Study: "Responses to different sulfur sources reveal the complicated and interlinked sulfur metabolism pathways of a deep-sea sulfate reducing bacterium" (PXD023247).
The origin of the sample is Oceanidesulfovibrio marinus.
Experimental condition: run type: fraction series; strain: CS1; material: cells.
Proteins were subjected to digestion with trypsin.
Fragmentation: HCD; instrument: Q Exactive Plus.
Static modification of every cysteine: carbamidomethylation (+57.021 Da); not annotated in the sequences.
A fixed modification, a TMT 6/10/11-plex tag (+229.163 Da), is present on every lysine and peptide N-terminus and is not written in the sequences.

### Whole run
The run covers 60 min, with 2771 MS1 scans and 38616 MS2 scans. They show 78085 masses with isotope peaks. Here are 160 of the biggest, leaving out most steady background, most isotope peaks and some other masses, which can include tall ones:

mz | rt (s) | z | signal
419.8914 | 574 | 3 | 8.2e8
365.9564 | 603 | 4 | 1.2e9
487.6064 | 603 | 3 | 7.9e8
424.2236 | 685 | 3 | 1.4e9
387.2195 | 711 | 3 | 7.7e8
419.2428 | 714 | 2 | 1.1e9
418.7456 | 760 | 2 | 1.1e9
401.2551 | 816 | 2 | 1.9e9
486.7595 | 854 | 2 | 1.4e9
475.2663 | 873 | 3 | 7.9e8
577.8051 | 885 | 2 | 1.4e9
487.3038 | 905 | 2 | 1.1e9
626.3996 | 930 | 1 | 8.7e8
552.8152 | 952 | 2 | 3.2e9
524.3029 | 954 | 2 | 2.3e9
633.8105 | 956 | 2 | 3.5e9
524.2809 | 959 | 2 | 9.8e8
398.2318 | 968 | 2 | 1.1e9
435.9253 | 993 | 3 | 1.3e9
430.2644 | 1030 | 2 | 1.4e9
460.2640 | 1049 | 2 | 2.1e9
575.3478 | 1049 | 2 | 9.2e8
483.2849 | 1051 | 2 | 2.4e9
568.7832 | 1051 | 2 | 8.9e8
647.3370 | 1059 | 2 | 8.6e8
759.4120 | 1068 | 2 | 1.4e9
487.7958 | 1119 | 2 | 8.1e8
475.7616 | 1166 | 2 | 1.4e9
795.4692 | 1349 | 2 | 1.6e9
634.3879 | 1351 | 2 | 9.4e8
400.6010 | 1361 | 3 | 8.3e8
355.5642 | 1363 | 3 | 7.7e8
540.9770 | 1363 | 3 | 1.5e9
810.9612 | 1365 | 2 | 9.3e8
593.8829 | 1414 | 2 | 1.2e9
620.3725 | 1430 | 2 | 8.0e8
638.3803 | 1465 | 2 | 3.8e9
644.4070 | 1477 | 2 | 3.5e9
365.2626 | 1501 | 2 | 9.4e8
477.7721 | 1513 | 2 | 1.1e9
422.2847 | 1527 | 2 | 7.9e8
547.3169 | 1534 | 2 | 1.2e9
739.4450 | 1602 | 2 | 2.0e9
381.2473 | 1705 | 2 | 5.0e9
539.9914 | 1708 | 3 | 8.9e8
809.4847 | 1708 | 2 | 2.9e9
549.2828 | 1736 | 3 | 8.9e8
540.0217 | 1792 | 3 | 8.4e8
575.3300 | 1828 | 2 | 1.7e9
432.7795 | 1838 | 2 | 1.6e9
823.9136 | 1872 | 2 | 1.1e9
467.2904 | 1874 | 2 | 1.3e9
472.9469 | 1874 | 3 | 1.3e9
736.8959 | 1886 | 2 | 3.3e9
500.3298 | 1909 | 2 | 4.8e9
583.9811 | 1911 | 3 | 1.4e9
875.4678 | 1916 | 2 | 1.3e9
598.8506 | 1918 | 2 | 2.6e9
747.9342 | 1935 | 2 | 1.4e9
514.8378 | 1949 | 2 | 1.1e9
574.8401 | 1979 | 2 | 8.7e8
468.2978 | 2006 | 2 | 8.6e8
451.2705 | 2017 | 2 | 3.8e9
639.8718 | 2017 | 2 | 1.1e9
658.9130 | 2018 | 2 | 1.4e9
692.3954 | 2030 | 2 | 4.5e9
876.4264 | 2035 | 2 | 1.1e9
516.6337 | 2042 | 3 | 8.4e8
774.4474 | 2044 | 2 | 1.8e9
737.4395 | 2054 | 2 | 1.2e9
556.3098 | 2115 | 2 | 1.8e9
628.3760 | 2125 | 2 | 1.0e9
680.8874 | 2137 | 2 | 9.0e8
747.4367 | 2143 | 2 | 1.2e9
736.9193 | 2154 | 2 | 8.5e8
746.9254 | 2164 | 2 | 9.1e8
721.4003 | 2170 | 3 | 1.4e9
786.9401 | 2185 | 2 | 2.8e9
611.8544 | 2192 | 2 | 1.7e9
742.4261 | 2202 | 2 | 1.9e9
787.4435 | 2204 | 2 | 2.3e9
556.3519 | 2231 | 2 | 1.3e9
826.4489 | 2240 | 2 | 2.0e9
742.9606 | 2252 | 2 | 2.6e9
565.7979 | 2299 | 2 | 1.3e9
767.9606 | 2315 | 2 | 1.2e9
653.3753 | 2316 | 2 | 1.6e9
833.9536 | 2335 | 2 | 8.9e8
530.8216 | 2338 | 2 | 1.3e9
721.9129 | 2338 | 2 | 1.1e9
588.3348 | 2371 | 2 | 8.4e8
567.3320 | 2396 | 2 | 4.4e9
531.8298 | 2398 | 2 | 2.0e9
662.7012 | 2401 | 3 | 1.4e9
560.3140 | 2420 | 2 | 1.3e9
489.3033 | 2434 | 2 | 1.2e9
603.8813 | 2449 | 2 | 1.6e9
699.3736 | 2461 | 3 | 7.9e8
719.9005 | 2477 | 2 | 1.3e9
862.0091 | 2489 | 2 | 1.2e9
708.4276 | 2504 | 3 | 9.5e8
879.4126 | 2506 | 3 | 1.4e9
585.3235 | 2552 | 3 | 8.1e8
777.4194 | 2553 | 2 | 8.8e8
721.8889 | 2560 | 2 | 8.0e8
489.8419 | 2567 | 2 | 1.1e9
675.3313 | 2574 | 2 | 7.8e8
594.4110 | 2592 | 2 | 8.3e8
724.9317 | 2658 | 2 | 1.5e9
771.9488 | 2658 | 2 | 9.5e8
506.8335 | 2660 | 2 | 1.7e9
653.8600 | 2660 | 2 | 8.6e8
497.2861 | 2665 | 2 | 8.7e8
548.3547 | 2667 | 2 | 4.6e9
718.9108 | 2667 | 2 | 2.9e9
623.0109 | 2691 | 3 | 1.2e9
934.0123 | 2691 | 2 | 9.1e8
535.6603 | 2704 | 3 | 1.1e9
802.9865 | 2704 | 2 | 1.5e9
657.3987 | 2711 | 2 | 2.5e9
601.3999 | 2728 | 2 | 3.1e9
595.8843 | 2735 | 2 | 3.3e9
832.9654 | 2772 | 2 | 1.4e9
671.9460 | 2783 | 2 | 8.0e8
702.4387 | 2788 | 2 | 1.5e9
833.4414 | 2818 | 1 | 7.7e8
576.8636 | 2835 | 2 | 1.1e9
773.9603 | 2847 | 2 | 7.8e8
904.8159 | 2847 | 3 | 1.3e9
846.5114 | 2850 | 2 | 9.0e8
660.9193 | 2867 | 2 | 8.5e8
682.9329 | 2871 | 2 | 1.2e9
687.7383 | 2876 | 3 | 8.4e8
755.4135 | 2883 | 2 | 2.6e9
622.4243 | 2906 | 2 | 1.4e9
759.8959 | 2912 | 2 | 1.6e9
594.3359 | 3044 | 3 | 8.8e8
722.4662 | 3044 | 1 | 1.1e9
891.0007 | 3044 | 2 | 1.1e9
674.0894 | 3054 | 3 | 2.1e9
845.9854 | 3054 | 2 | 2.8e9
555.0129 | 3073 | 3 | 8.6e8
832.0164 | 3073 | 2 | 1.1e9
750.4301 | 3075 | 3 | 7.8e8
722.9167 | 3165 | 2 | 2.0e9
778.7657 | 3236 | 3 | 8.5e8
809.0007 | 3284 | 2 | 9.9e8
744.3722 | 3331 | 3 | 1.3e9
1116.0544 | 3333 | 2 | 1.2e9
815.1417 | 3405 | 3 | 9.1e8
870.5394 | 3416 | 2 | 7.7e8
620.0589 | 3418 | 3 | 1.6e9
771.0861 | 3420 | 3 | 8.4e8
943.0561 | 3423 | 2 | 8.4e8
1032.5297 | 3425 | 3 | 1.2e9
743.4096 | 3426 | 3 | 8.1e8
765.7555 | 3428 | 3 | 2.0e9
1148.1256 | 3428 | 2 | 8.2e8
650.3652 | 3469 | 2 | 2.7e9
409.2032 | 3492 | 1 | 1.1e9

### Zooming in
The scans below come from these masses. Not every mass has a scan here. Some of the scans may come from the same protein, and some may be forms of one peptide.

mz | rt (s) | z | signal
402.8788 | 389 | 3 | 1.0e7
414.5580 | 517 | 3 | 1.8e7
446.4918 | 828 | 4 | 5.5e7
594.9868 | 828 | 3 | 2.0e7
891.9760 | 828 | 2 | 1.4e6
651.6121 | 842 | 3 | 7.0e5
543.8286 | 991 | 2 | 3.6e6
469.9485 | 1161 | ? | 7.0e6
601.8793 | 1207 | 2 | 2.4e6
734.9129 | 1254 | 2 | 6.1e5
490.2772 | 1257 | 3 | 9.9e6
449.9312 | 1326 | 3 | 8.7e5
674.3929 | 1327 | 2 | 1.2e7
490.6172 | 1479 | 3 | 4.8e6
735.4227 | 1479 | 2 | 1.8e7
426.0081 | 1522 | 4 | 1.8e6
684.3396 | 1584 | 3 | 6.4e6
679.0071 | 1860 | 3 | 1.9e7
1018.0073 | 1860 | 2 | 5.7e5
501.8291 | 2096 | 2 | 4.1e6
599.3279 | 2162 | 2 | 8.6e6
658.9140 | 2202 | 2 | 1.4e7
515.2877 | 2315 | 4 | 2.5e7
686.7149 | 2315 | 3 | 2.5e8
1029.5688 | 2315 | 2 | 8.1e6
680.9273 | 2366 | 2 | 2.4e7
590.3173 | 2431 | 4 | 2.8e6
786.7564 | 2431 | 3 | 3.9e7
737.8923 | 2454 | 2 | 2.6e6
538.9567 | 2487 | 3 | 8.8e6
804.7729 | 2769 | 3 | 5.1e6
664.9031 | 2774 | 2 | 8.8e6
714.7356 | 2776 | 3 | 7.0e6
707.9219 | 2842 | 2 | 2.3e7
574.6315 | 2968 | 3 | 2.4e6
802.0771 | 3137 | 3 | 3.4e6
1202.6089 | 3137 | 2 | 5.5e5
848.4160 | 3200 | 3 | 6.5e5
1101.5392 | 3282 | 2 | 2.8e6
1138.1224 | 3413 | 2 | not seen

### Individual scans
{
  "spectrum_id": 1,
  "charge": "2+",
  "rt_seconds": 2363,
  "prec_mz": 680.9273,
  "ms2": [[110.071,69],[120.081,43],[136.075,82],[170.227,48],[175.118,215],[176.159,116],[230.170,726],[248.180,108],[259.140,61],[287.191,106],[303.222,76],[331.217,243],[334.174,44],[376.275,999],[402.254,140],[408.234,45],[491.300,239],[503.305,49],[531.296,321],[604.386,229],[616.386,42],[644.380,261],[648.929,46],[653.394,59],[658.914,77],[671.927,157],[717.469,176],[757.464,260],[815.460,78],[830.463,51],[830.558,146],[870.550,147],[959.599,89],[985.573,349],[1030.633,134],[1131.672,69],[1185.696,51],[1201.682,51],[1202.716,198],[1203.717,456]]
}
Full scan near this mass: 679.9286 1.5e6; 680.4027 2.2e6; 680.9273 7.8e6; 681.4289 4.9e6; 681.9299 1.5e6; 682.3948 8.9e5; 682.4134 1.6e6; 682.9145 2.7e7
Fragment ions:
230.170,tag ion
303.222,a1
331.217,b1
376.275,y1
402.254,b2
491.300,y2
503.305,a3
531.296,b3
604.386,y3
616.386,a4
644.380,b4
717.469,y4
757.464,b5
830.558,y5
870.550,b6
959.599,y6
985.573,b7
1030.633,y7
Putative IDs: {"TAELLIDK": "very high, 99%"}
Source protein: TrkA family potassium uptake protein (E8L03_18615, A0ABX6NMF7)

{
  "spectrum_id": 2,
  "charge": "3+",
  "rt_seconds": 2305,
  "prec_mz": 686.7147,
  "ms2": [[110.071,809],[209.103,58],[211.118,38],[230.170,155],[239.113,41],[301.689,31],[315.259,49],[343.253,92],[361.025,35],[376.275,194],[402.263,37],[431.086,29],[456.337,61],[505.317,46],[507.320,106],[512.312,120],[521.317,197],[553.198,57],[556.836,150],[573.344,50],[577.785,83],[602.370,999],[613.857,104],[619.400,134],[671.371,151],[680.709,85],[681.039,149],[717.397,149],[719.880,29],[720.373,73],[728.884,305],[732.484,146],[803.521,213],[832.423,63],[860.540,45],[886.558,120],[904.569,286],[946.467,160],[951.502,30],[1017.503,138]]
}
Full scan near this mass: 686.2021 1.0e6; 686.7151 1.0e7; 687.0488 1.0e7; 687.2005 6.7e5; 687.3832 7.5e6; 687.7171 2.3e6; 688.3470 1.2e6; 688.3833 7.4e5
Fragment ions:
110.071,immonium H
209.103,internal-HA
211.118,internal-TH-CO
230.170,tag ion
239.113,internal-TH
301.689,y3 2+
315.259,a1
343.253,b1
376.275,y1
456.337,b2
505.317,y2
512.312,b7-H2O 2+
521.317,b7 2+
556.836,b8 2+
577.785,y8 2+
602.370,y3
613.857,b9 2+
619.400,b3
671.371,b10 2+
680.709,prec-H2O 3+
681.039,prec-NH3 3+
717.397,y4
719.880,b11-H2O 2+
720.373,y11 2+
728.884,b11 2+
732.484,b4
803.521,b5
832.423,y5
886.558,b6-H2O
904.569,b6
946.467,y6
1017.503,y7
Putative IDs: {"ILYIATHANDDPEK": "very high, 99%"}
Source protein: Multidrug transporter (DQK91_16395, A0A6P1ZCX5)

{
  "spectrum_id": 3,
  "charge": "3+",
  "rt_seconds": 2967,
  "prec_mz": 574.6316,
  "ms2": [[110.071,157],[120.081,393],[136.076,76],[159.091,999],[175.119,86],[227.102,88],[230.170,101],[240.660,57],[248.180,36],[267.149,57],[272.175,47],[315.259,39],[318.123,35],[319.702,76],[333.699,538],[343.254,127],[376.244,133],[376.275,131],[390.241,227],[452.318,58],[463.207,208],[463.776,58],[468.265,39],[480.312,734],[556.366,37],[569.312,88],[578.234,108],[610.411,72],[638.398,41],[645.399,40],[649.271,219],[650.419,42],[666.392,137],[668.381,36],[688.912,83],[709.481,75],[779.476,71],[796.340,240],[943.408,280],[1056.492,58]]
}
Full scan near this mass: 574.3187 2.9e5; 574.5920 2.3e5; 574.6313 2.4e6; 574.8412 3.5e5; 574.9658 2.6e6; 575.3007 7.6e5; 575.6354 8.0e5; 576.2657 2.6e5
Fragment ions:
110.071,immonium H
120.081,immonium F
159.091,immonium W
175.119,y1
230.170,tag ion
240.660,b2 2+
315.259,a1
318.123,y2-NH3
333.699,b3 2+
343.254,b1
390.241,b4 2+
452.318,a2
463.207,y3
463.776,b5 2+
480.312,b2
578.234,y4
638.398,a3
649.271,y5
666.392,b3
779.476,b4
796.340,y6
943.408,y7
1056.492,y8
Putative IDs: {"LHWLFFADQCR": "very high, 99%"}
Source protein: Formate dehydrogenase (DQK91_10885, A0A6P1ZG33)

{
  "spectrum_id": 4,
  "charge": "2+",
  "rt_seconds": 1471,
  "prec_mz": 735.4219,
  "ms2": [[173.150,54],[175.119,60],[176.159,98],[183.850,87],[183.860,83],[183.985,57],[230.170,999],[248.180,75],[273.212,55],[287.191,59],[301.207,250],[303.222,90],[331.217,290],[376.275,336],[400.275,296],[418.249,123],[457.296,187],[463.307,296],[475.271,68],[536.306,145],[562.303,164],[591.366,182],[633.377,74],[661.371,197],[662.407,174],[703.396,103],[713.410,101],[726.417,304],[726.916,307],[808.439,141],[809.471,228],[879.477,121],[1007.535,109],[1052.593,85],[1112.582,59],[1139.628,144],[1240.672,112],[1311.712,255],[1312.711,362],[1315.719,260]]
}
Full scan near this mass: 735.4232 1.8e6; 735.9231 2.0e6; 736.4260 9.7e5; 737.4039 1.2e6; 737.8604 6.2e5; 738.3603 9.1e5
Fragment ions:
230.170,tag ion
303.222,a1
331.217,b1
376.275,y1
418.249,b2
463.307,y2
475.271,b3
562.303,b4
591.366,y3
633.377,a5
661.371,b5
662.407,y4
726.417,prec-H2O 2+
726.916,prec-H2O 2+ isotope
808.439,b6
809.471,y5
879.477,b7
1007.535,b8
1052.593,y8
1139.628,y9
Putative IDs: {"TSGSVFAQSK": "very high, 99%"}
Source protein: Replicative DNA helicase (dnaB, A0A6M4XFF4)

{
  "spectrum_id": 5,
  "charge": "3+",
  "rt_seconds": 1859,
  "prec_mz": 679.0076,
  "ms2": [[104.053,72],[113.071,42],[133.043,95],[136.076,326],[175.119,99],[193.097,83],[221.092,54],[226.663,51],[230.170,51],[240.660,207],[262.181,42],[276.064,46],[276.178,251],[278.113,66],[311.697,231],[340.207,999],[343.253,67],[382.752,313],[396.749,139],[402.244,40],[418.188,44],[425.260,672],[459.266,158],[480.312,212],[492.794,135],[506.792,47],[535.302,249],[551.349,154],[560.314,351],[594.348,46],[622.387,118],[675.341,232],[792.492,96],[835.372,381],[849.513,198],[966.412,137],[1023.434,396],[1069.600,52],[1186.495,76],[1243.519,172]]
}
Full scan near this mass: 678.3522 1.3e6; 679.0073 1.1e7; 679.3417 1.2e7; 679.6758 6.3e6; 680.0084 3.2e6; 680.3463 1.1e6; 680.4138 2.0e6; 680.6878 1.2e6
Fragment ions:
104.053,immonium M
133.043,immonium C(cam)
136.076,immonium Y
175.119,y1
193.097,internal-GY-CO
221.092,internal-GY
230.170,tag ion
240.660,b2 2+
276.064,internal-CD
276.178,b3 2+
278.113,internal-GYG
311.697,b4 2+
340.207,b5 2+
343.253,b1
396.749,b6 2+
402.244,y4
418.188,y8 2+
425.260,b7 2+
459.266,y5
480.312,b2
506.792,b8 2+
535.302,b9 2+
551.349,b3
560.314,y6
622.387,b4
675.341,y7
792.492,b6
835.372,y8
849.513,b7
966.412,y9
1023.434,y10
1069.600,b9
1186.495,y11
1243.519,y12
Putative IDs: {"LHAAGLGYGMCDTGGGLR": "very high, 99%"}
Source protein: LarC family nickel insertion protein (E8L03_17245, A0ABX6NMP7)

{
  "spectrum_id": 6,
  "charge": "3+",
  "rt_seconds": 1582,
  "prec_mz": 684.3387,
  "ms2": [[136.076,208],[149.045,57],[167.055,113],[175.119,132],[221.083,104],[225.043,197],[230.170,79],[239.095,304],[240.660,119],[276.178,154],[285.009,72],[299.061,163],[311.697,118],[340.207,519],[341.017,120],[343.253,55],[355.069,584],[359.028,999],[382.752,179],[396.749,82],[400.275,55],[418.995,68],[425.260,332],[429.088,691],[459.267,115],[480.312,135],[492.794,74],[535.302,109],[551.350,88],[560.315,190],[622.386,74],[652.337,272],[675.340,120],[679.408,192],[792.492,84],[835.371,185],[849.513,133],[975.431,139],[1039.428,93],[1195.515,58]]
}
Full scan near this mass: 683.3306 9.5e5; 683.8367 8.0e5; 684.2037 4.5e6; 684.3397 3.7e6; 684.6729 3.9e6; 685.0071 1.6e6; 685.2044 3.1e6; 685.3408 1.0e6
Against scan 5, the neutral mass is about 15.99 Da heavier. The peaks in common include scan 5's b7, b7 2+, b9 2+, y1, y5, y6, y7 and y8. Moved by the same mass: that scan's y10 to 1039.428.
Fragment ions:
136.076,immonium Y
175.119,y1
230.170,tag ion
240.660,b2 2+
276.178,b3 2+
311.697,b4 2+
340.207,b5 2+
343.253,b1
396.749,b6 2+
425.260,b7 2+
459.267,y5
480.312,b2
535.302,b9 2+
551.350,b3
560.315,y6
622.386,b4
675.340,y7
679.408,b5
792.492,b6
835.371,y8
849.513,b7
975.431,y10-CH4SO
1039.428,y10
1195.515,y12-CH4SO
Putative IDs: {"LHAAGLGYGM(+15.99)CDTGGGLR": "very high, 99%"}
Source protein: LarC family nickel insertion protein (E8L03_17245, A0ABX6NMP7)

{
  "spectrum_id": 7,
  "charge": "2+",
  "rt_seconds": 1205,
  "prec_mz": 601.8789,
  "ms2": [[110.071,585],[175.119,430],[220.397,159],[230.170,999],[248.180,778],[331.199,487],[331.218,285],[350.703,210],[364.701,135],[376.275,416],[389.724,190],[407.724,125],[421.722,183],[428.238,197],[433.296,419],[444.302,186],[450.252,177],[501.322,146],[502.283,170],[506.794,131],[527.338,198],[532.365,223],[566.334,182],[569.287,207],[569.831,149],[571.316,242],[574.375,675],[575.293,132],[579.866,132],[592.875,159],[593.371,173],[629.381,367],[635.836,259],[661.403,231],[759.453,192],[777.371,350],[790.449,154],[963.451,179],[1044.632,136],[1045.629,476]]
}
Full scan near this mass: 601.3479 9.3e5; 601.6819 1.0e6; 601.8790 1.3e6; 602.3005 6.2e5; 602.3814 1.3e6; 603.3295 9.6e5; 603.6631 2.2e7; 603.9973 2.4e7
Fragment ions:
230.170,tag ion
331.218,b1
376.275,y1
444.302,b2
501.322,b3
574.375,y3
592.875,prec-H2O 2+
593.371,prec-NH3 2+
629.381,b4
759.453,y5
Putative IDs: {"TLGQPTK": "very high, 98%"}
Source protein: Tetratricopeptide repeat-containing protein (DQK91_15365, A0A6P1ZDR7)

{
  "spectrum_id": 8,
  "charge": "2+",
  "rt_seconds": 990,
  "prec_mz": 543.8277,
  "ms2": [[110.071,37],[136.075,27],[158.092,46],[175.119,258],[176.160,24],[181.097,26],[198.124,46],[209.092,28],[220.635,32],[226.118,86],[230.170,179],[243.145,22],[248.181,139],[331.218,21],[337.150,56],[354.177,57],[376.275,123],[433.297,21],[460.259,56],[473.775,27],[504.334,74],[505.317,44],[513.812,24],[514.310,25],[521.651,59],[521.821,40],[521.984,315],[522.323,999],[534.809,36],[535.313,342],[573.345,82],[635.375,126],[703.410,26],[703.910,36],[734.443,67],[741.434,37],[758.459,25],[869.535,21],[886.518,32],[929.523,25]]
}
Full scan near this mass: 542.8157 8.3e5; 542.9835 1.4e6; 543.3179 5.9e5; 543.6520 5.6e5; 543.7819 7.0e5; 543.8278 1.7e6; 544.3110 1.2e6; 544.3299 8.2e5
Fragment ions: -
Putative IDs: no reliable match

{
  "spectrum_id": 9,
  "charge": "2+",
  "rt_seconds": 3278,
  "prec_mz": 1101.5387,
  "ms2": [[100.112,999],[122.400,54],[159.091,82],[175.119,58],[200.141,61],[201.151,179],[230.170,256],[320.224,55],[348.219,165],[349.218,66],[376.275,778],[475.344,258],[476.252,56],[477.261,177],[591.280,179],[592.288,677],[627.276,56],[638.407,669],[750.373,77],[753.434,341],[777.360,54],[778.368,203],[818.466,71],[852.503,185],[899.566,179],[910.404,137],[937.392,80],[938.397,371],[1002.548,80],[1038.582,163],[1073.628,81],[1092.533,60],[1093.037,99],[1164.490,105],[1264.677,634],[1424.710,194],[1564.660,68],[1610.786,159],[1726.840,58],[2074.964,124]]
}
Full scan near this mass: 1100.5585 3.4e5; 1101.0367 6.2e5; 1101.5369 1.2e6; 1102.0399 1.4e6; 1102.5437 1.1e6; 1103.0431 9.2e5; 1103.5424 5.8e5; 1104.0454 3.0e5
Fragment ions: -
Putative IDs: no confident match

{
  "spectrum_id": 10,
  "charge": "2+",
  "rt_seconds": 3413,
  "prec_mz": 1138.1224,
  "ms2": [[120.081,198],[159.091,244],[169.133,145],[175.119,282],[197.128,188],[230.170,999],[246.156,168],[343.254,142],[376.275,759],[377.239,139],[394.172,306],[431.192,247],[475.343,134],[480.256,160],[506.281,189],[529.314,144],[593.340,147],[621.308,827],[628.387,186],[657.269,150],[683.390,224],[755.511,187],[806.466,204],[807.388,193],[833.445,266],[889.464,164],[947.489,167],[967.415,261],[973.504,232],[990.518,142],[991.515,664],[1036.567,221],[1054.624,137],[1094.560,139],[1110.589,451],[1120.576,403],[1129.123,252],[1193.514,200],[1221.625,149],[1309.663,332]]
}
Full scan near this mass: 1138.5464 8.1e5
Fragment ions:
120.081,immonium F
175.119,y1
230.170,tag ion
246.156,y2
343.254,b1
755.511,y7
889.464,b6
1054.624,y10
1129.123,prec-H2O 2+
Putative IDs: {"LNEMTAGFQPSDLIIVAAR": "high, 85%"}
Source protein: Replicative DNA helicase (dnaB, A0A6M4XFF4)

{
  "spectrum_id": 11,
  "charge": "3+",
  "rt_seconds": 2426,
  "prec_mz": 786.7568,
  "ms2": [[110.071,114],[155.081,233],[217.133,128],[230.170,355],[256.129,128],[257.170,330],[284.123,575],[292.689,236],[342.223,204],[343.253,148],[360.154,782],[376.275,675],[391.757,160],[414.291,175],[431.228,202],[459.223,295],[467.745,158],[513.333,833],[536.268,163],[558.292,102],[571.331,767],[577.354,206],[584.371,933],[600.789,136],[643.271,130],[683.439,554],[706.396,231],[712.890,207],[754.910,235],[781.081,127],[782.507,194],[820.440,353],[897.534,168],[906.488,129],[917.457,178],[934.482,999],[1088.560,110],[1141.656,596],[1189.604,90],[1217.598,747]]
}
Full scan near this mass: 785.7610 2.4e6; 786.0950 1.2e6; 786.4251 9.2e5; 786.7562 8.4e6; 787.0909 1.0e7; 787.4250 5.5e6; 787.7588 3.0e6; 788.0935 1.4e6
Fragment ions:
110.071,immonium H
155.081,internal-PG
230.170,tag ion
257.170,y2 2+
284.123,internal-PGE
292.689,y3 2+
342.223,y4 2+
343.253,b1
360.154,internal-PFD
376.275,y1
391.757,y5 2+
414.291,b2
459.223,internal-PFDV
513.333,y2
558.292,internal-PFDVV
571.331,y8 2+
577.354,b3
584.371,y3
643.271,internal-PGEPFD
683.439,y4
706.396,b4
712.890,y11 2+
781.081,prec-NH3 3+
782.507,y5
820.440,b5
897.534,y6
906.488,a6
917.457,b6-NH3
934.482,b6
1088.560,b8
1141.656,y8
1189.604,a9
1217.598,b9
Putative IDs: {"LAYENNPGEPFDVVAHK": "very high, 99%"}
Source protein: DctP family TRAP transporter solute-binding subunit (E8L03_00915, A0ABX6NCU5)

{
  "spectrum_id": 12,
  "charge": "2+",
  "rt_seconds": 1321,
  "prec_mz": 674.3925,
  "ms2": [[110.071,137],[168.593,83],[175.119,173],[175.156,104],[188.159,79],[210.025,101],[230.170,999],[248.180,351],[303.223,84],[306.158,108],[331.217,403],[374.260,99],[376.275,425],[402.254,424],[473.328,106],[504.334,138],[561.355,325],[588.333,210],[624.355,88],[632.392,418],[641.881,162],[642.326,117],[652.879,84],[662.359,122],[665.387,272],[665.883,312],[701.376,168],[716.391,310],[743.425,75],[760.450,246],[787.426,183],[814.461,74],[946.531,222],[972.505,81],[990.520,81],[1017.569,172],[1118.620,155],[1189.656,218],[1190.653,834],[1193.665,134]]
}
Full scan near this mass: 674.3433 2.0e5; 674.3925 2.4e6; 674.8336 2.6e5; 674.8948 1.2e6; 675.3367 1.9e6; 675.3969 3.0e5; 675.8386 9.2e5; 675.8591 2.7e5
Fragment ions:
230.170,tag ion
303.223,a1
331.217,b1
374.260,a2
376.275,y1
402.254,b2
504.334,y2
561.355,y3
588.333,b3
632.392,y4
665.387,prec-H2O 2+
665.883,prec-NH3 2+
716.391,b4
743.425,y5-NH3
760.450,y5
787.426,b5
946.531,y6
972.505,b7
1017.569,y7
Putative IDs: {"TAWQAGQK": "very high, 99%"}
Source protein: Tetratricopeptide repeat-containing protein (DQK91_15365, A0A6P1ZDR7)

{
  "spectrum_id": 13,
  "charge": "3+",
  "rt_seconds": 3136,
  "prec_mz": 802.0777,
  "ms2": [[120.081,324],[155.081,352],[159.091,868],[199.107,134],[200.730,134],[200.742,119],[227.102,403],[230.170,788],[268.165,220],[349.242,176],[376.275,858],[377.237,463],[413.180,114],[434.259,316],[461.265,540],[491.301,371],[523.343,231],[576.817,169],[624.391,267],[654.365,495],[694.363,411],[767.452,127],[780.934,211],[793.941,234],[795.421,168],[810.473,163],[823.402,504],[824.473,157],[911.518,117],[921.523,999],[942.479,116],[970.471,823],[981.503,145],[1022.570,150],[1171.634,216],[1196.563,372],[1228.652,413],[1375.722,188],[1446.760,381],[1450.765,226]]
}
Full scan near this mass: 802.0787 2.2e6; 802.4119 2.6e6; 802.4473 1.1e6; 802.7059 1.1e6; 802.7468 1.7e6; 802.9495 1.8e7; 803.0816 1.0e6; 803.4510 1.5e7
Fragment ions:
120.081,immonium F
155.081,internal-PG
159.091,immonium W
199.107,internal-TP
227.102,internal-PE
230.170,tag ion
268.165,internal-PGL
376.275,y1
413.180,internal-PEW
461.265,y6 2+
491.301,y2
654.365,y3
694.363,b4
767.452,y4
823.402,b5
824.473,y5
921.523,y6
942.479,a6
970.471,b6
1022.570,y7
1196.563,b8
Putative IDs: {"SVYDEFPEWTPGLYDK": "very high, 99%"}
Source protein: DctP family TRAP transporter solute-binding subunit (E8L03_00915, A0ABX6NCU5)

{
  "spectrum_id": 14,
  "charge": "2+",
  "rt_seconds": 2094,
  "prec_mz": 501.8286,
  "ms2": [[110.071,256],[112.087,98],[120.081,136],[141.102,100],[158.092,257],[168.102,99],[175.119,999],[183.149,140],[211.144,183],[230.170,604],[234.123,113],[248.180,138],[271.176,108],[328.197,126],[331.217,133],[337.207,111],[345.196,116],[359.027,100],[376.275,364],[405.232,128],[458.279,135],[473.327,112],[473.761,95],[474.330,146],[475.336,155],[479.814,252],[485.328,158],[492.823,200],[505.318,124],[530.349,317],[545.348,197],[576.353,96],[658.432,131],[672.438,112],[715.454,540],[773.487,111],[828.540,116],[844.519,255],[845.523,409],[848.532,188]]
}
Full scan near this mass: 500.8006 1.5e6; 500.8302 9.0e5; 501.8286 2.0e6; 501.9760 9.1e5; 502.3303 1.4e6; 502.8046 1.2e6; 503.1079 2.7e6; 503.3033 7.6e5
Fragment ions:
112.087,immonium R-NH3
158.092,y1-NH3
175.119,y1
230.170,tag ion
271.176,y2-NH3
328.197,y3-NH3
331.217,b1
492.823,prec-H2O 2+
545.348,b3
658.432,b4
672.438,y6
715.454,b5
828.540,b6
Putative IDs: {"TLTLGIR": "very high, 98%"}
Source protein: LarC family nickel insertion protein (E8L03_17245, A0ABX6NMP7)

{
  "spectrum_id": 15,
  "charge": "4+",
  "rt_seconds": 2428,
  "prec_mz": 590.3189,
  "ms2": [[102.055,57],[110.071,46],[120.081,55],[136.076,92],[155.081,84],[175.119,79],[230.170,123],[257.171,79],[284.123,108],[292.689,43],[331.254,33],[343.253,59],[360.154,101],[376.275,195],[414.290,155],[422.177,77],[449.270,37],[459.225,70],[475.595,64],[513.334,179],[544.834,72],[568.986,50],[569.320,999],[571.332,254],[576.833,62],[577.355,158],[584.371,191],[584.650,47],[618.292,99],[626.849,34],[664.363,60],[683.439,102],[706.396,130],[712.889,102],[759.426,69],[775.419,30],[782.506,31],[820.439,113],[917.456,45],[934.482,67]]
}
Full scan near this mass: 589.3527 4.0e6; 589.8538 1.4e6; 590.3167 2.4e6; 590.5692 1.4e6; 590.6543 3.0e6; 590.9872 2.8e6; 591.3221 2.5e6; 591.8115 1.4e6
The same neutral mass as scan 11, at another charge and at about the same time. The peaks in common include scan 11's y2, y2 2+, y3, y3 2+, y4, y5, y8 2+ and y11 2+.
Fragment ions:
102.055,immonium E
110.071,immonium H
120.081,immonium F
136.076,immonium Y
155.081,internal-PG
230.170,tag ion
257.171,y2 2+
284.123,internal-PGE
292.689,y3 2+
343.253,b1
360.154,internal-PFD
376.275,y1
414.290,b2
449.270,y6 2+
459.225,internal-PFDV
475.595,y11 3+
513.334,y2
571.332,y8 2+
577.355,b3
584.371,y3
626.849,y9-H2O 2+
664.363,y10 2+
683.439,y4
706.396,b4
712.889,y11 2+
782.506,y5
820.439,b5
917.456,b6-NH3
934.482,b6
Putative IDs: {"LAYENNPGEPFDVVAHK": "very high, 99%"}
Source protein: DctP family TRAP transporter solute-binding subunit (E8L03_00915, A0ABX6NCU5)

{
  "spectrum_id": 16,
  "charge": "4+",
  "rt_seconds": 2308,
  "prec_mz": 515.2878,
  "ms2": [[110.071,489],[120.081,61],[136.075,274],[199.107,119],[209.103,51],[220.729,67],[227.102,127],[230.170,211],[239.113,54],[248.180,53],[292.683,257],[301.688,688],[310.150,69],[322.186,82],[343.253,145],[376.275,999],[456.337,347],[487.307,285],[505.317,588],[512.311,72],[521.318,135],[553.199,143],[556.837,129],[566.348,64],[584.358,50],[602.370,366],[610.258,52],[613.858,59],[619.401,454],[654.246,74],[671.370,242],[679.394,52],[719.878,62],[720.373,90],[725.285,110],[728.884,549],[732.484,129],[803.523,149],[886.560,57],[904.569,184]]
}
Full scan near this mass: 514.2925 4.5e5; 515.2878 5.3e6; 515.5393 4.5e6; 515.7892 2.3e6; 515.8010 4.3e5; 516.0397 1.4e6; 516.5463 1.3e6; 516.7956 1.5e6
Same neutral mass as scan 2, at another charge and at about the same time. Recurring here: that scan's b9 2+, b10 2+, b11 2+, y1, y2, y3, y3 2+ and y11 2+.
Fragment ions:
110.071,immonium H
136.075,immonium Y
199.107,internal-PE-CO
209.103,internal-HA
227.102,internal-PE
230.170,tag ion
239.113,internal-TH
292.683,y3-H2O 2+
301.688,y3 2+
310.150,internal-ATH
343.253,b1
376.275,y1
456.337,b2
487.307,y2-H2O
505.317,y2
512.311,b7-H2O 2+
521.318,b7 2+
556.837,b8 2+
584.358,y3-H2O
602.370,y3
613.858,b9 2+
619.401,b3
671.370,b10 2+
719.878,b11-H2O 2+
720.373,y11 2+
728.884,b11 2+
732.484,b4
803.523,b5
886.560,b6-H2O
904.569,b6
Putative IDs: {"ILYIATHANDDPEK": "very high, 99%"}
Source protein: Multidrug transporter (DQK91_16395, A0A6P1ZCX5)

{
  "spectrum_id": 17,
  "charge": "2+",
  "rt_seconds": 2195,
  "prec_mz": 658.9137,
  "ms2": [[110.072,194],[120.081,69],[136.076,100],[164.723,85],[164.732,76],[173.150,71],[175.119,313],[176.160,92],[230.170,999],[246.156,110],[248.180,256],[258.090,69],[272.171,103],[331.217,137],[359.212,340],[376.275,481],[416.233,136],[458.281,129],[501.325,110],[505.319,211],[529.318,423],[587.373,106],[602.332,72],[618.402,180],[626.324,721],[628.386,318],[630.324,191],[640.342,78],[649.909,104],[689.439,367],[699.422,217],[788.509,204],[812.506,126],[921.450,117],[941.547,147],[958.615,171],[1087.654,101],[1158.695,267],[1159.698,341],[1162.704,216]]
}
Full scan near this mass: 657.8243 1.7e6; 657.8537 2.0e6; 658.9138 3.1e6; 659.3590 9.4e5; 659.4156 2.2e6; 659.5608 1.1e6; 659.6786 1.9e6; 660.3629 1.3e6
Fragment ions:
230.170,tag ion
331.217,a1
359.212,b1
376.275,y1
416.233,b2
501.325,a3
505.319,y2
529.318,b3
618.402,y3
628.386,b4
649.909,prec-H2O 2+
689.439,y4
699.422,b5
788.509,y5
812.506,b6
941.547,b7
958.615,y7
Putative IDs: {"EGLVALEK": "very high, 99%"}
Source protein: Motility protein A (DQK91_13270, A0A6P1ZEQ7)

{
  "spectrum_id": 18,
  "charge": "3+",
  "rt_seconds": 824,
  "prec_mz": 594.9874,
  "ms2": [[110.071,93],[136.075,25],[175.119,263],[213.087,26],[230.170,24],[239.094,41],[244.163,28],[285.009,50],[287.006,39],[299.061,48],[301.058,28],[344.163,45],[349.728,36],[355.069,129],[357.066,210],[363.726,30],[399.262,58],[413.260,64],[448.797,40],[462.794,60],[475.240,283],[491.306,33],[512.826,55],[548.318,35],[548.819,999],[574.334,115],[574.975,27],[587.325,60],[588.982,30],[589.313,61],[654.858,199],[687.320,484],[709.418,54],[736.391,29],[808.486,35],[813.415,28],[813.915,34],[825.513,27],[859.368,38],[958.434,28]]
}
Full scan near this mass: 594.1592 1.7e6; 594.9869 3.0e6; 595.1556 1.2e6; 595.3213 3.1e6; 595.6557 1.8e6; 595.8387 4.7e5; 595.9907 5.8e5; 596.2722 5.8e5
Fragment ions:
110.071,immonium H
136.075,immonium Y
175.119,y1
213.087,internal-DP
230.170,tag ion
244.163,b2 2+
344.163,y5 2+
363.726,b5 2+
413.260,b6 2+
462.794,b7 2+
475.240,y3
491.306,b8 2+
548.819,b9 2+
588.982,prec-H2O 3+
589.313,prec-NH3 3+
654.858,b11 2+
687.320,y5
709.418,b5-NH3
736.391,b12 2+
808.486,b6-NH3
825.513,b6
859.368,y7
958.434,y8
Putative IDs: {"TRPAAVVGDPDYHR": "very high, 99%"}
Source protein: Formate dehydrogenase (DQK91_10885, A0A6P1ZG33)

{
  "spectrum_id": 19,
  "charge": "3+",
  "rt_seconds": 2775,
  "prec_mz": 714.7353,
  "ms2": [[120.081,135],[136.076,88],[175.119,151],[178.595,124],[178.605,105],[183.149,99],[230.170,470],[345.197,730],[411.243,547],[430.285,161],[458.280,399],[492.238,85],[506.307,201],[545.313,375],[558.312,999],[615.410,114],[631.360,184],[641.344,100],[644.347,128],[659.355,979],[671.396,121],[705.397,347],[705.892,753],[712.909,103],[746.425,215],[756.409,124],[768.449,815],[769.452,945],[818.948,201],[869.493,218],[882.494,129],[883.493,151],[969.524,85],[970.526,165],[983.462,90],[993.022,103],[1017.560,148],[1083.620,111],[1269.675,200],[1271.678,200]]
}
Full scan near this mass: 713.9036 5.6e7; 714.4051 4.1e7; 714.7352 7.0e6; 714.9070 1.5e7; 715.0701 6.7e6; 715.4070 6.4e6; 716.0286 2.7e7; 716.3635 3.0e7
Fragment ions:
120.081,immonium F
136.076,immonium Y
175.119,y1
230.170,tag ion
506.307,y4
712.909,b11 2+
746.425,b4-NH3
818.948,b13 2+
883.493,b14-H2O 2+
Putative IDs: {"YTLRPPGALPEPDFLAR": "low, 45%"}
Source protein: 4Fe-4S binding protein (E8L03_17330, A0ABX6NJ06), if the peptide is right

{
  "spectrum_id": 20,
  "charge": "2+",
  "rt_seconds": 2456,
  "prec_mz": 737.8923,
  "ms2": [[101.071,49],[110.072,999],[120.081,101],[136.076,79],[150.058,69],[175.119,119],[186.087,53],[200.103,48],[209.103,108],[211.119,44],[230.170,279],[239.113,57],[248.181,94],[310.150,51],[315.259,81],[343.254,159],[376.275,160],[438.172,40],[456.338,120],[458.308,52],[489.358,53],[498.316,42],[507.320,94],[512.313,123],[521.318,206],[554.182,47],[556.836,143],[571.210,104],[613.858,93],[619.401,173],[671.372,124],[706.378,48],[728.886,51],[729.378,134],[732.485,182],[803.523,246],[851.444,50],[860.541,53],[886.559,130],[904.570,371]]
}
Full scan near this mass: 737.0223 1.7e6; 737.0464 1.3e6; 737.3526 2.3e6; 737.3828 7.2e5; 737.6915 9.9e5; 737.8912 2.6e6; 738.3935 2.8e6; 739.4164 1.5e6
Relative to scan 16, the neutral mass is about 583.35 Da lighter. Recurring here: scan 16's b3, b4, b5, b6, b7 2+, b8 2+, b9 2+ and b10 2+.
Fragment ions:
110.072,immonium H
136.076,immonium Y
186.087,internal-AN
209.103,internal-HA
211.119,internal-TH-CO
230.170,tag ion
239.113,internal-TH
310.150,internal-ATH
315.259,a1
343.254,b1
438.172,internal-HAND
456.338,b2
512.313,b7-H2O 2+
521.318,b7 2+
554.182,y5-NH3
556.836,b8 2+
571.210,y5
613.858,b9 2+
619.401,b3
671.372,b10 2+
728.886,prec-H2O 2+
729.378,prec-NH3 2+
732.485,b4
803.523,b5
886.559,b6-H2O
904.570,b6
Putative IDs: {"ILYIATHANDD": "very high, 99%"}
Source protein: Multidrug transporter (DQK91_16395, A0A6P1ZCX5)

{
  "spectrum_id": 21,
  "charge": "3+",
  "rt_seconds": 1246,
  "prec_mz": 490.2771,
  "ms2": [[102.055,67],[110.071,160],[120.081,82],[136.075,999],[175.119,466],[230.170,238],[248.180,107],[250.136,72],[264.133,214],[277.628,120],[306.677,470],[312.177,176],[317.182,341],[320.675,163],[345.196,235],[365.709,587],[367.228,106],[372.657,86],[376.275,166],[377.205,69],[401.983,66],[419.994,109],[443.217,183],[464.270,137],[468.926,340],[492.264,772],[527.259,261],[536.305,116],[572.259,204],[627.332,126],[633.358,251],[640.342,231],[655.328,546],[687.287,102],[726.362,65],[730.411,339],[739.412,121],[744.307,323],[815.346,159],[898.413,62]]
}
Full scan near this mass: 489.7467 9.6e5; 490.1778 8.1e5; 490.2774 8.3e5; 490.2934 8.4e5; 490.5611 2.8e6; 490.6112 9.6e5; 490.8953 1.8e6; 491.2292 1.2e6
Fragment ions:
110.071,immonium H
230.170,tag ion
264.133,b2 2+
317.182,y3 2+
320.675,b3 2+
365.709,y4 2+
367.228,b1
376.275,y1
527.259,b2
536.305,y2
633.358,y3
640.342,b3
730.411,y4
739.412,b4
Putative IDs: {"HCIVPPCK": "very high, 99%"}
Source protein: Formate dehydrogenase (DQK91_10885, A0A6P1ZG33)
Likely co-fragmented peptide: DFYAGDEMHR, 3+, precursor 490.56. Ions: y1 175.119, y2 312.177, y3 443.217, b2 492.264, y4 572.259, b3 655.328, y5 687.287, b4 726.362, y6 744.307, y7 815.346, b6 898.413

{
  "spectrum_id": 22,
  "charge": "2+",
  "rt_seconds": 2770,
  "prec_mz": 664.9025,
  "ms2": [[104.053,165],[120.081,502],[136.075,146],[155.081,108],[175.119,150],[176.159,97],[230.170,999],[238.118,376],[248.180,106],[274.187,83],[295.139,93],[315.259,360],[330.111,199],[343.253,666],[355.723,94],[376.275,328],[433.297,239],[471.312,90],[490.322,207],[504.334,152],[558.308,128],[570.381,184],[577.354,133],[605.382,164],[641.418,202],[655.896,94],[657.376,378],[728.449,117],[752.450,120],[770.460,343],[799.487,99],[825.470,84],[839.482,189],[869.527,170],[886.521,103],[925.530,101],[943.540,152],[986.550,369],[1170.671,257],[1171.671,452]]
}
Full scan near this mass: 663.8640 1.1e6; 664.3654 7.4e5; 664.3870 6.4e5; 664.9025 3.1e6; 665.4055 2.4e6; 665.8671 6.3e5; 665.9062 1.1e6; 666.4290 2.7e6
Fragment ions:
120.081,immonium F
230.170,tag ion
315.259,a1
343.253,b1
376.275,y1
433.297,y2
490.322,b2
504.334,y3
577.354,b3
605.382,y4
655.896,prec-H2O 2+
752.450,y5
825.470,b5
839.482,y6
986.550,y7
Putative IDs: {"IFSFTAGK": "very high, 99%"}
Source protein: TrkA family potassium uptake protein (E8L03_18615, A0ABX6NMF7)

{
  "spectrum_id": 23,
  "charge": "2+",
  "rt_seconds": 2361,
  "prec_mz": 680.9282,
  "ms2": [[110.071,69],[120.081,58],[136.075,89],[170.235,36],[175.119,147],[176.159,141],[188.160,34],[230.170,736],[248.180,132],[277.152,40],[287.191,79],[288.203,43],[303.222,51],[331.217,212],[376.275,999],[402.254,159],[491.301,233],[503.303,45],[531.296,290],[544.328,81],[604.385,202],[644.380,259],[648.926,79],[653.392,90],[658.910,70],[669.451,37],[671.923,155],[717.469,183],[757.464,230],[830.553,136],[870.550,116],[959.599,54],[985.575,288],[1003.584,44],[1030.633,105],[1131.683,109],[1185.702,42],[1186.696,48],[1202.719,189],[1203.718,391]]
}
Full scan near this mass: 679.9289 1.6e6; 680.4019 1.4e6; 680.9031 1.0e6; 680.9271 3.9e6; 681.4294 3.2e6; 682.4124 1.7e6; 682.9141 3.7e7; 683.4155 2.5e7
The same precursor as scan 1 and at about the same time. The peaks in common include scan 1's b7, y1, y2, y3, y4, y5, y6 and y7.
Fragment ions:
230.170,tag ion
303.222,a1
331.217,b1
376.275,y1
402.254,b2
491.301,y2
503.303,a3
531.296,b3
604.385,y3
644.380,b4
671.923,prec-H2O 2+
717.469,y4
757.464,b5
830.553,y5
870.550,b6
959.599,y6
985.575,b7
1030.633,y7
Putative IDs: {"TAELLIDK": "very high, 99%"}
Source protein: TrkA family potassium uptake protein (E8L03_18615, A0ABX6NMF7)

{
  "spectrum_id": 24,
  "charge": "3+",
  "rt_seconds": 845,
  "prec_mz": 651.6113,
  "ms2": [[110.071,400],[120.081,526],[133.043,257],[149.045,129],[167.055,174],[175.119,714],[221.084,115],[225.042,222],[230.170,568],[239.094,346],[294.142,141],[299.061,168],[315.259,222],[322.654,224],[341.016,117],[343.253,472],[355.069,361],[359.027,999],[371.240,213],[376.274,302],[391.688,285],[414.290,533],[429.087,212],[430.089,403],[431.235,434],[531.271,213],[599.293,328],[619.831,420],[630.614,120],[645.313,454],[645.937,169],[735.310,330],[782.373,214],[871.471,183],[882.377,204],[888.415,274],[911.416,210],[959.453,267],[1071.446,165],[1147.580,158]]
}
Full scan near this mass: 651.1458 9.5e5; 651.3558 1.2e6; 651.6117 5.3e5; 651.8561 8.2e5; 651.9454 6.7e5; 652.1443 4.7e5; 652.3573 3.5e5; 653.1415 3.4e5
Fragment ions:
110.071,immonium H
120.081,immonium F
133.043,immonium C(cam)
175.119,y1
230.170,tag ion
371.240,y3
391.688,y6 2+
531.271,y4
645.313,y5
645.937,prec-NH3 3+
735.310,b5
782.373,y6
882.377,b6
911.416,y7
1071.446,y8
Putative IDs: {"CAGCGFCEHNCPVR": "very high, 99%"}
Source protein: 4Fe-4S binding protein (E8L03_17330, A0ABX6NJ06)
Likely co-fragmented peptide: IAPASSDNAAR, 2+, precursor 651.35. Ions: b2 414.290, y4 431.235, b7 871.471, y9 888.415, y10 959.453

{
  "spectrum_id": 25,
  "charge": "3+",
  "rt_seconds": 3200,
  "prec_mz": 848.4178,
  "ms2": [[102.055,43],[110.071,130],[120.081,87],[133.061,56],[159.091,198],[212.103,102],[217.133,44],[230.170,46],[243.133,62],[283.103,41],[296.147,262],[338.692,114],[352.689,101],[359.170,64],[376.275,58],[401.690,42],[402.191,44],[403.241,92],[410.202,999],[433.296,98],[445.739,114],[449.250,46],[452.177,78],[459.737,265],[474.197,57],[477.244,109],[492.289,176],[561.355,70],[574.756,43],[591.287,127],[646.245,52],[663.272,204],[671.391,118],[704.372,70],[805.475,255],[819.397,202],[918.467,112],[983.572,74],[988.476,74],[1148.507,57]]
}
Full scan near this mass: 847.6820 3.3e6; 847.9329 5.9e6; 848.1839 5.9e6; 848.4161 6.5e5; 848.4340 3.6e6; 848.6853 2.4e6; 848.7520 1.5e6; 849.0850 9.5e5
Fragment ions:
102.055,immonium E
120.081,immonium F
159.091,immonium W
230.170,tag ion
376.275,y1
403.241,y5 2+
433.296,y2
561.355,y3
805.475,y5
988.476,b7
1148.507,b8
Putative IDs: {"TEDN(+0.98)GLQCWFDAAPFQGK": "moderate, 75%"}
Source protein: Tetratricopeptide repeat-containing protein (DQK91_15365, A0A6P1ZDR7), if the peptide is right

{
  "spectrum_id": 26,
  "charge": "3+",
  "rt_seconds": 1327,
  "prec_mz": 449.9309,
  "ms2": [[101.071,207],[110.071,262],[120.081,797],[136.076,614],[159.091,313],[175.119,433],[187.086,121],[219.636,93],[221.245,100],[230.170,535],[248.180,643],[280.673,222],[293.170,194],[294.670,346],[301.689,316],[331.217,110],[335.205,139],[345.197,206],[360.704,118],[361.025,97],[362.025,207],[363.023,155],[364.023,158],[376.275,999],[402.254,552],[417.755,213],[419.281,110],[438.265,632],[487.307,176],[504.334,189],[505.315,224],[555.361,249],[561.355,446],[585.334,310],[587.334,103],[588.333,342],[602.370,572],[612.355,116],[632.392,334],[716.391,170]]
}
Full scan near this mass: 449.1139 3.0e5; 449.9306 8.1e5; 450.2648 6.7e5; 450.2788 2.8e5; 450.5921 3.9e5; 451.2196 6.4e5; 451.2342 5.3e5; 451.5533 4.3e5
The same neutral mass as scan 12, in a different charge state and at about the same time. The peaks in common include scan 12's b1, b2, b3, b4, y1, y2, y3 and y4.
Fragment ions:
101.071,immonium Q
159.091,immonium W
230.170,tag ion
331.217,b1
376.275,y1
402.254,b2
487.307,y2-NH3
504.334,y2
561.355,y3
588.333,b3
632.392,y4
716.391,b4
Putative IDs: {"TAWQAGQK": "very high, 99%"}
Source protein: Tetratricopeptide repeat-containing protein (DQK91_15365, A0A6P1ZDR7)

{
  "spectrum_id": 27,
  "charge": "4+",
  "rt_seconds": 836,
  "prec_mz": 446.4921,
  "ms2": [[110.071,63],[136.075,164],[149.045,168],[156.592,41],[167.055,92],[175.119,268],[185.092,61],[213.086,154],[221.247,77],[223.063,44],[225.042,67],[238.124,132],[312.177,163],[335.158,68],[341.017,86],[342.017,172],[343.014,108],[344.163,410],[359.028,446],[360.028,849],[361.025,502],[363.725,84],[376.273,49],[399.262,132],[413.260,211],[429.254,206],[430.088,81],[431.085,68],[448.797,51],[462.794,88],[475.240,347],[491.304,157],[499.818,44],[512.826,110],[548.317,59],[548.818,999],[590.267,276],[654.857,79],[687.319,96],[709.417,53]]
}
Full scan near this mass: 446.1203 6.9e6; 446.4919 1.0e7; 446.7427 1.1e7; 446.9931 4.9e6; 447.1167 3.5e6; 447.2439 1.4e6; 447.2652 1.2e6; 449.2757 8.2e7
Same neutral mass as scan 18, at another charge and at about the same time. Shared peaks include scan 18's b7 2+, b8 2+, b9 2+, b11 2+, y1, y3, y5 and y5 2+.
Fragment ions:
110.071,immonium H
136.075,immonium Y
156.592,y2 2+
175.119,y1
185.092,internal-DP-CO
213.086,internal-DP
238.124,y3 2+
312.177,y2
335.158,y5-H2O 2+
344.163,y5 2+
363.725,b5 2+
413.260,b6 2+
462.794,b7 2+
475.240,y3
491.304,b8 2+
548.818,b9 2+
590.267,y4
654.857,b11 2+
687.319,y5
709.417,b5-NH3
Putative IDs: {"TRPAAVVGDPDYHR": "very high, 99%"}
Source protein: Formate dehydrogenase (DQK91_10885, A0A6P1ZG33)

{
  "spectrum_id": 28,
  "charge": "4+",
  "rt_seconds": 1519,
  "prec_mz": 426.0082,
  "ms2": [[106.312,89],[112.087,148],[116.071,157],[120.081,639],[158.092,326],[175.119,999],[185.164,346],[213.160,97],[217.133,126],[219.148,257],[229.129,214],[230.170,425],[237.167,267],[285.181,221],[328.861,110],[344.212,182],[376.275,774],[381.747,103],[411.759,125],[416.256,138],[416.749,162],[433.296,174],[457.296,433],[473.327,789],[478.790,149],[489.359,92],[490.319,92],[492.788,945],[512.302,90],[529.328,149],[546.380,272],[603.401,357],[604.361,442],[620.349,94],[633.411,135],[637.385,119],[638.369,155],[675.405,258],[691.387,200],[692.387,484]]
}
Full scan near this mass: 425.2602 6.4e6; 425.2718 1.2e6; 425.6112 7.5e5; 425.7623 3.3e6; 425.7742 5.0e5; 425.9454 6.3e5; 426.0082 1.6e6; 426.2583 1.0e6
Fragment ions:
120.081,immonium F
230.170,tag ion
237.167,y2 2+
285.181,b3 3+
328.861,b4 3+
376.275,y1
473.327,y2
492.788,b4 2+
Putative IDs: {"HKEMPFPK": "high, 90%"}
Source protein: Beta-casein (CSN2, P02666, Bos taurus), a common contaminant

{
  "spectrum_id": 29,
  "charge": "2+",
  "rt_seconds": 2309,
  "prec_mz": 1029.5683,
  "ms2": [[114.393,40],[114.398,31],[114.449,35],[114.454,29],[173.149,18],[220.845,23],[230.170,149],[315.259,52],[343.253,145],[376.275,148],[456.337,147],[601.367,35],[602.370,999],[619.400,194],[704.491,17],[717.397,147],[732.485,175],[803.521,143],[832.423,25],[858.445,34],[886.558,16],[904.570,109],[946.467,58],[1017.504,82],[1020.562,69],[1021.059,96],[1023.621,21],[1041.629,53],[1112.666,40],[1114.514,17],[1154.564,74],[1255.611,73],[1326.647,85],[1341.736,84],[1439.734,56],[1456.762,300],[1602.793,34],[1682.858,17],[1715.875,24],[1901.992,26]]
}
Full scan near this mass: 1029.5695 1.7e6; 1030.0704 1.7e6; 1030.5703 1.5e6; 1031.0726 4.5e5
The same neutral mass as scan 16, in a different charge state and at about the same time. Shared peaks include that scan's b1, b2, b3, b4, b5, b6, y1 and y3.
Fragment ions:
230.170,tag ion
315.259,a1
343.253,b1
376.275,y1
456.337,b2
602.370,y3
619.400,b3
704.491,a4
717.397,y4
732.485,b4
803.521,b5
832.423,y5
858.445,y13 2+
886.558,b6-H2O
904.570,b6
946.467,y6
1017.504,y7
1020.562,prec-H2O 2+
1021.059,prec-NH3 2+
1023.621,b7-H2O
1041.629,b7
1112.666,b8
1154.564,y8
1255.611,y9
1326.647,y10
1341.736,b10
1439.734,y11
1456.762,b11
1602.793,y12
1682.858,b13
1715.875,y13
Putative IDs: {"ILYIATHANDDPEK": "very high, 99%"}
Source protein: Multidrug transporter (DQK91_16395, A0A6P1ZCX5)

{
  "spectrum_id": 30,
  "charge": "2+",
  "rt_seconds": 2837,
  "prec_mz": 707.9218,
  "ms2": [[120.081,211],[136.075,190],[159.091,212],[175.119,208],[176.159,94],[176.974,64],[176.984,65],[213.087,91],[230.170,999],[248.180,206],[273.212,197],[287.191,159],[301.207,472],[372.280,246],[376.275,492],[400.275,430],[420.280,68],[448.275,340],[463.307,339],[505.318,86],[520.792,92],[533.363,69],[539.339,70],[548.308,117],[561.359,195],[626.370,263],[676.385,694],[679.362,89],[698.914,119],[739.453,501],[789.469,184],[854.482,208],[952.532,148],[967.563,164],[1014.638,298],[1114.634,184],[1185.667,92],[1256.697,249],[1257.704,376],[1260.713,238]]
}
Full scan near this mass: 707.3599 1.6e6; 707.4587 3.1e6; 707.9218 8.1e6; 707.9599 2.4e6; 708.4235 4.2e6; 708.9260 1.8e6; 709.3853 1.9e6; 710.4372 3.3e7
Fragment ions:
120.081,immonium F
136.075,immonium Y
230.170,tag ion
273.212,a1
301.207,b1
376.275,y1
420.280,a2
448.275,b2
463.307,y2
533.363,a3
561.359,b3
626.370,y3
676.385,b4
698.914,prec-H2O 2+
739.453,y4
789.469,b5
854.482,y5
952.532,b6
967.563,y6
1114.634,y7
Putative IDs: {"AFLDLYSK": "very high, 99%"}
Source protein: Replicative DNA helicase (dnaB, A0A6M4XFF4)

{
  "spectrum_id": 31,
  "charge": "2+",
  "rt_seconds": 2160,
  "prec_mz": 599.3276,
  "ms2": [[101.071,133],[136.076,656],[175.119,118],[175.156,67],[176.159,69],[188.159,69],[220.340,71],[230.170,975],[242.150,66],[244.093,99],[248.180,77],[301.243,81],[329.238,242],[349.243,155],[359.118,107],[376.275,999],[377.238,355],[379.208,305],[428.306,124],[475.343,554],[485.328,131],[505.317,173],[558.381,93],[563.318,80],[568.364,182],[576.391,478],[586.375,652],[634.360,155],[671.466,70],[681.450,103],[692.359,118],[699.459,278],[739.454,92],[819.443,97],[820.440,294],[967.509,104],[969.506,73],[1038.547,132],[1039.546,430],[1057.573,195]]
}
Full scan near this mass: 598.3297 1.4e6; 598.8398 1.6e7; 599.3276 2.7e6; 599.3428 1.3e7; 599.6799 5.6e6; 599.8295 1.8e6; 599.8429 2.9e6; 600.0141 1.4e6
Fragment ions:
175.119,y1
230.170,tag ion
301.243,a1
329.238,b1
379.208,y3
819.443,b5
Putative IDs: {"VFVEN(+0.98)GFR": "very low, 30%"}
Source protein: Tetratricopeptide repeat-containing protein (DQK91_15365, A0A6P1ZDR7), if the peptide is right

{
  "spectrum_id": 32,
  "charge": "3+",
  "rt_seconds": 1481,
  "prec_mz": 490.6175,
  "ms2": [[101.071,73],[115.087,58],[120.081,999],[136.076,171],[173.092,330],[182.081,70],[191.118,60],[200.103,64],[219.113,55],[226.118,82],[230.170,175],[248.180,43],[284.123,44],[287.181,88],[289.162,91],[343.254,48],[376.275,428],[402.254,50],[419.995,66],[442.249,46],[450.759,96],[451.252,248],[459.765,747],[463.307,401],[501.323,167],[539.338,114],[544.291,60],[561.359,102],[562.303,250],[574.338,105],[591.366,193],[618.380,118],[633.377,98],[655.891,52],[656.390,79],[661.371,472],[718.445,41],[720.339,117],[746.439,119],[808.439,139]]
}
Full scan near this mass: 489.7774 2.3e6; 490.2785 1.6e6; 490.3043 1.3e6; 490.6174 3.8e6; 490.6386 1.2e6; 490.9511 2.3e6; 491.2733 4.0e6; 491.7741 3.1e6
Same neutral mass as scan 4, at another charge and at about the same time. Recurring here: that scan's b4, b5, b6, y1, y2 and y3.
Fragment ions:
101.071,immonium Q
120.081,immonium F
191.118,internal-FA-CO
200.103,internal-AQ
219.113,internal-FA
230.170,tag ion
287.181,y3-H2O 2+
376.275,y1
463.307,y2
544.291,b4-H2O
562.303,b4
574.338,y3-NH3
591.366,y3
633.377,a5
661.371,b5
808.439,b6
Putative IDs: {"TSGSVFAQSK": "very high, 99%"}
Source protein: Replicative DNA helicase (dnaB, A0A6M4XFF4)

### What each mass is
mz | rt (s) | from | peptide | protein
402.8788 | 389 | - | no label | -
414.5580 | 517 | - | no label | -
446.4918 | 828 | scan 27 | TRPAAVVGDPDYHR | Formate dehydrogenase (A0A6P1ZG33)
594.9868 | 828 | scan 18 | TRPAAVVGDPDYHR | Formate dehydrogenase (A0A6P1ZG33)
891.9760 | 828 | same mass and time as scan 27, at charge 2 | TRPAAVVGDPDYHR | Formate dehydrogenase (A0A6P1ZG33)
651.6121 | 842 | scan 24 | CAGCGFCEHNCPVR | 4Fe-4S binding protein (A0ABX6NJ06)
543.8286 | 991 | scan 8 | no label | -
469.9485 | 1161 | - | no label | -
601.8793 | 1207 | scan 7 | TLGQPTK | Tetratricopeptide repeat-containing protein (A0A6P1ZDR7)
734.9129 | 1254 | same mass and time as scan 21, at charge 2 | HCIVPPCK | Formate dehydrogenase (A0A6P1ZG33)
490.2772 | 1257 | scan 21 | HCIVPPCK | Formate dehydrogenase (A0A6P1ZG33)
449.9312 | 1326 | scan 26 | TAWQAGQK | Tetratricopeptide repeat-containing protein (A0A6P1ZDR7)
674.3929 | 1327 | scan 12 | TAWQAGQK | Tetratricopeptide repeat-containing protein (A0A6P1ZDR7)
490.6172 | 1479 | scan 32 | TSGSVFAQSK | dnaB
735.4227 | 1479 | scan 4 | TSGSVFAQSK | dnaB
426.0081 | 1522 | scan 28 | HKEMPFPK | CSN2 of Bos taurus, a contaminant
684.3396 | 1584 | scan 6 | LHAAGLGYGM(+15.99)CDTGGGLR | LarC family nickel insertion protein (A0ABX6NMP7)
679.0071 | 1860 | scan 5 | LHAAGLGYGMCDTGGGLR | LarC family nickel insertion protein (A0ABX6NMP7)
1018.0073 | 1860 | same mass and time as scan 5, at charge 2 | LHAAGLGYGMCDTGGGLR | LarC family nickel insertion protein (A0ABX6NMP7)
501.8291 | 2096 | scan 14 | TLTLGIR | LarC family nickel insertion protein (A0ABX6NMP7)
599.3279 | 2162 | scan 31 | VFVEN(+0.98)GFR (only a guess) | Tetratricopeptide repeat-containing protein (A0A6P1ZDR7), if the peptide is right
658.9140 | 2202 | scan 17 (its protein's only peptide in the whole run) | EGLVALEK | Motility protein A (A0A6P1ZEQ7) (rests on one peptide)
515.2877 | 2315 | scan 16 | ILYIATHANDDPEK | Multidrug transporter (A0A6P1ZCX5)
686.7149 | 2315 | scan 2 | ILYIATHANDDPEK | Multidrug transporter (A0A6P1ZCX5)
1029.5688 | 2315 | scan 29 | ILYIATHANDDPEK | Multidrug transporter (A0A6P1ZCX5)
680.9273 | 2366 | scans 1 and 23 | TAELLIDK | TrkA family potassium uptake protein (A0ABX6NMF7)
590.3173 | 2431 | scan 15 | LAYENNPGEPFDVVAHK | DctP family TRAP transporter solute-binding subunit (A0ABX6NCU5)
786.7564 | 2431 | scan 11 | LAYENNPGEPFDVVAHK | DctP family TRAP transporter solute-binding subunit (A0ABX6NCU5)
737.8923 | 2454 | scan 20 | ILYIATHANDD | Multidrug transporter (A0A6P1ZCX5)
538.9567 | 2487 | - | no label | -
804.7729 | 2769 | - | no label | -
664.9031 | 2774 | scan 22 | IFSFTAGK | TrkA family potassium uptake protein (A0ABX6NMF7)
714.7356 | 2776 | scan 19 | YTLRPPGALPEPDFLAR (only a guess) | 4Fe-4S binding protein (A0ABX6NJ06), if the peptide is right
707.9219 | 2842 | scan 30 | AFLDLYSK | dnaB
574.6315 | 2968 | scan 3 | LHWLFFADQCR | Formate dehydrogenase (A0A6P1ZG33)
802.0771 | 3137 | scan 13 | SVYDEFPEWTPGLYDK | DctP family TRAP transporter solute-binding subunit (A0ABX6NCU5)
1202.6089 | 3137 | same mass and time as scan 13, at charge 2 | SVYDEFPEWTPGLYDK | DctP family TRAP transporter solute-binding subunit (A0ABX6NCU5)
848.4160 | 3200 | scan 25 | TEDN(+0.98)GLQCWFDAAPFQGK (uncertain) | Tetratricopeptide repeat-containing protein (A0A6P1ZDR7), if the peptide is right
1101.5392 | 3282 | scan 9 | no label | -
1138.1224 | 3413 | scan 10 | LNEMTAGFQPSDLIIVAAR | dnaB

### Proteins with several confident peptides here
- Scans 1, 22 and 23: 2 peptides of TrkA family potassium uptake protein (E8L03_18615, A0ABX6NMF7). These scans cover residues 15-22 and 148-155 of its 221 residues.
- Scans 2, 16, 20 and 29: 2 peptides of Multidrug transporter (DQK91_16395, A0A6P1ZCX5). These scans cover residues 8-21 of its 124 residues.
- Scans 3, 18, 21 and 27: 3 peptides of Formate dehydrogenase (DQK91_10885, A0A6P1ZG33). These scans cover residues 64-82 and 184-197 of its 241 residues.
- Scans 4, 10, 30 and 32: 3 peptides of Replicative DNA helicase (dnaB, A0A6M4XFF4). These scans cover residues 75-82, 175-184 and 214-232 of its 477 residues.
- Scans 5, 6 and 14: 2 peptides of LarC family nickel insertion protein (E8L03_17245, A0ABX6NMP7). These scans cover residues 215-232 and 312-318 of its 382 residues.
- Scans 7, 12 and 26: 2 peptides of Tetratricopeptide repeat-containing protein (DQK91_15365, A0A6P1ZDR7). These scans cover residues 39-45 and 170-177 of its 301 residues. Scans 25 and 31 may belong here too.
- Scans 11, 13 and 15: 2 peptides of DctP family TRAP transporter solute-binding subunit (E8L03_00915, A0ABX6NCU5). These scans cover residues 33-49 and 309-324 of its 331 residues.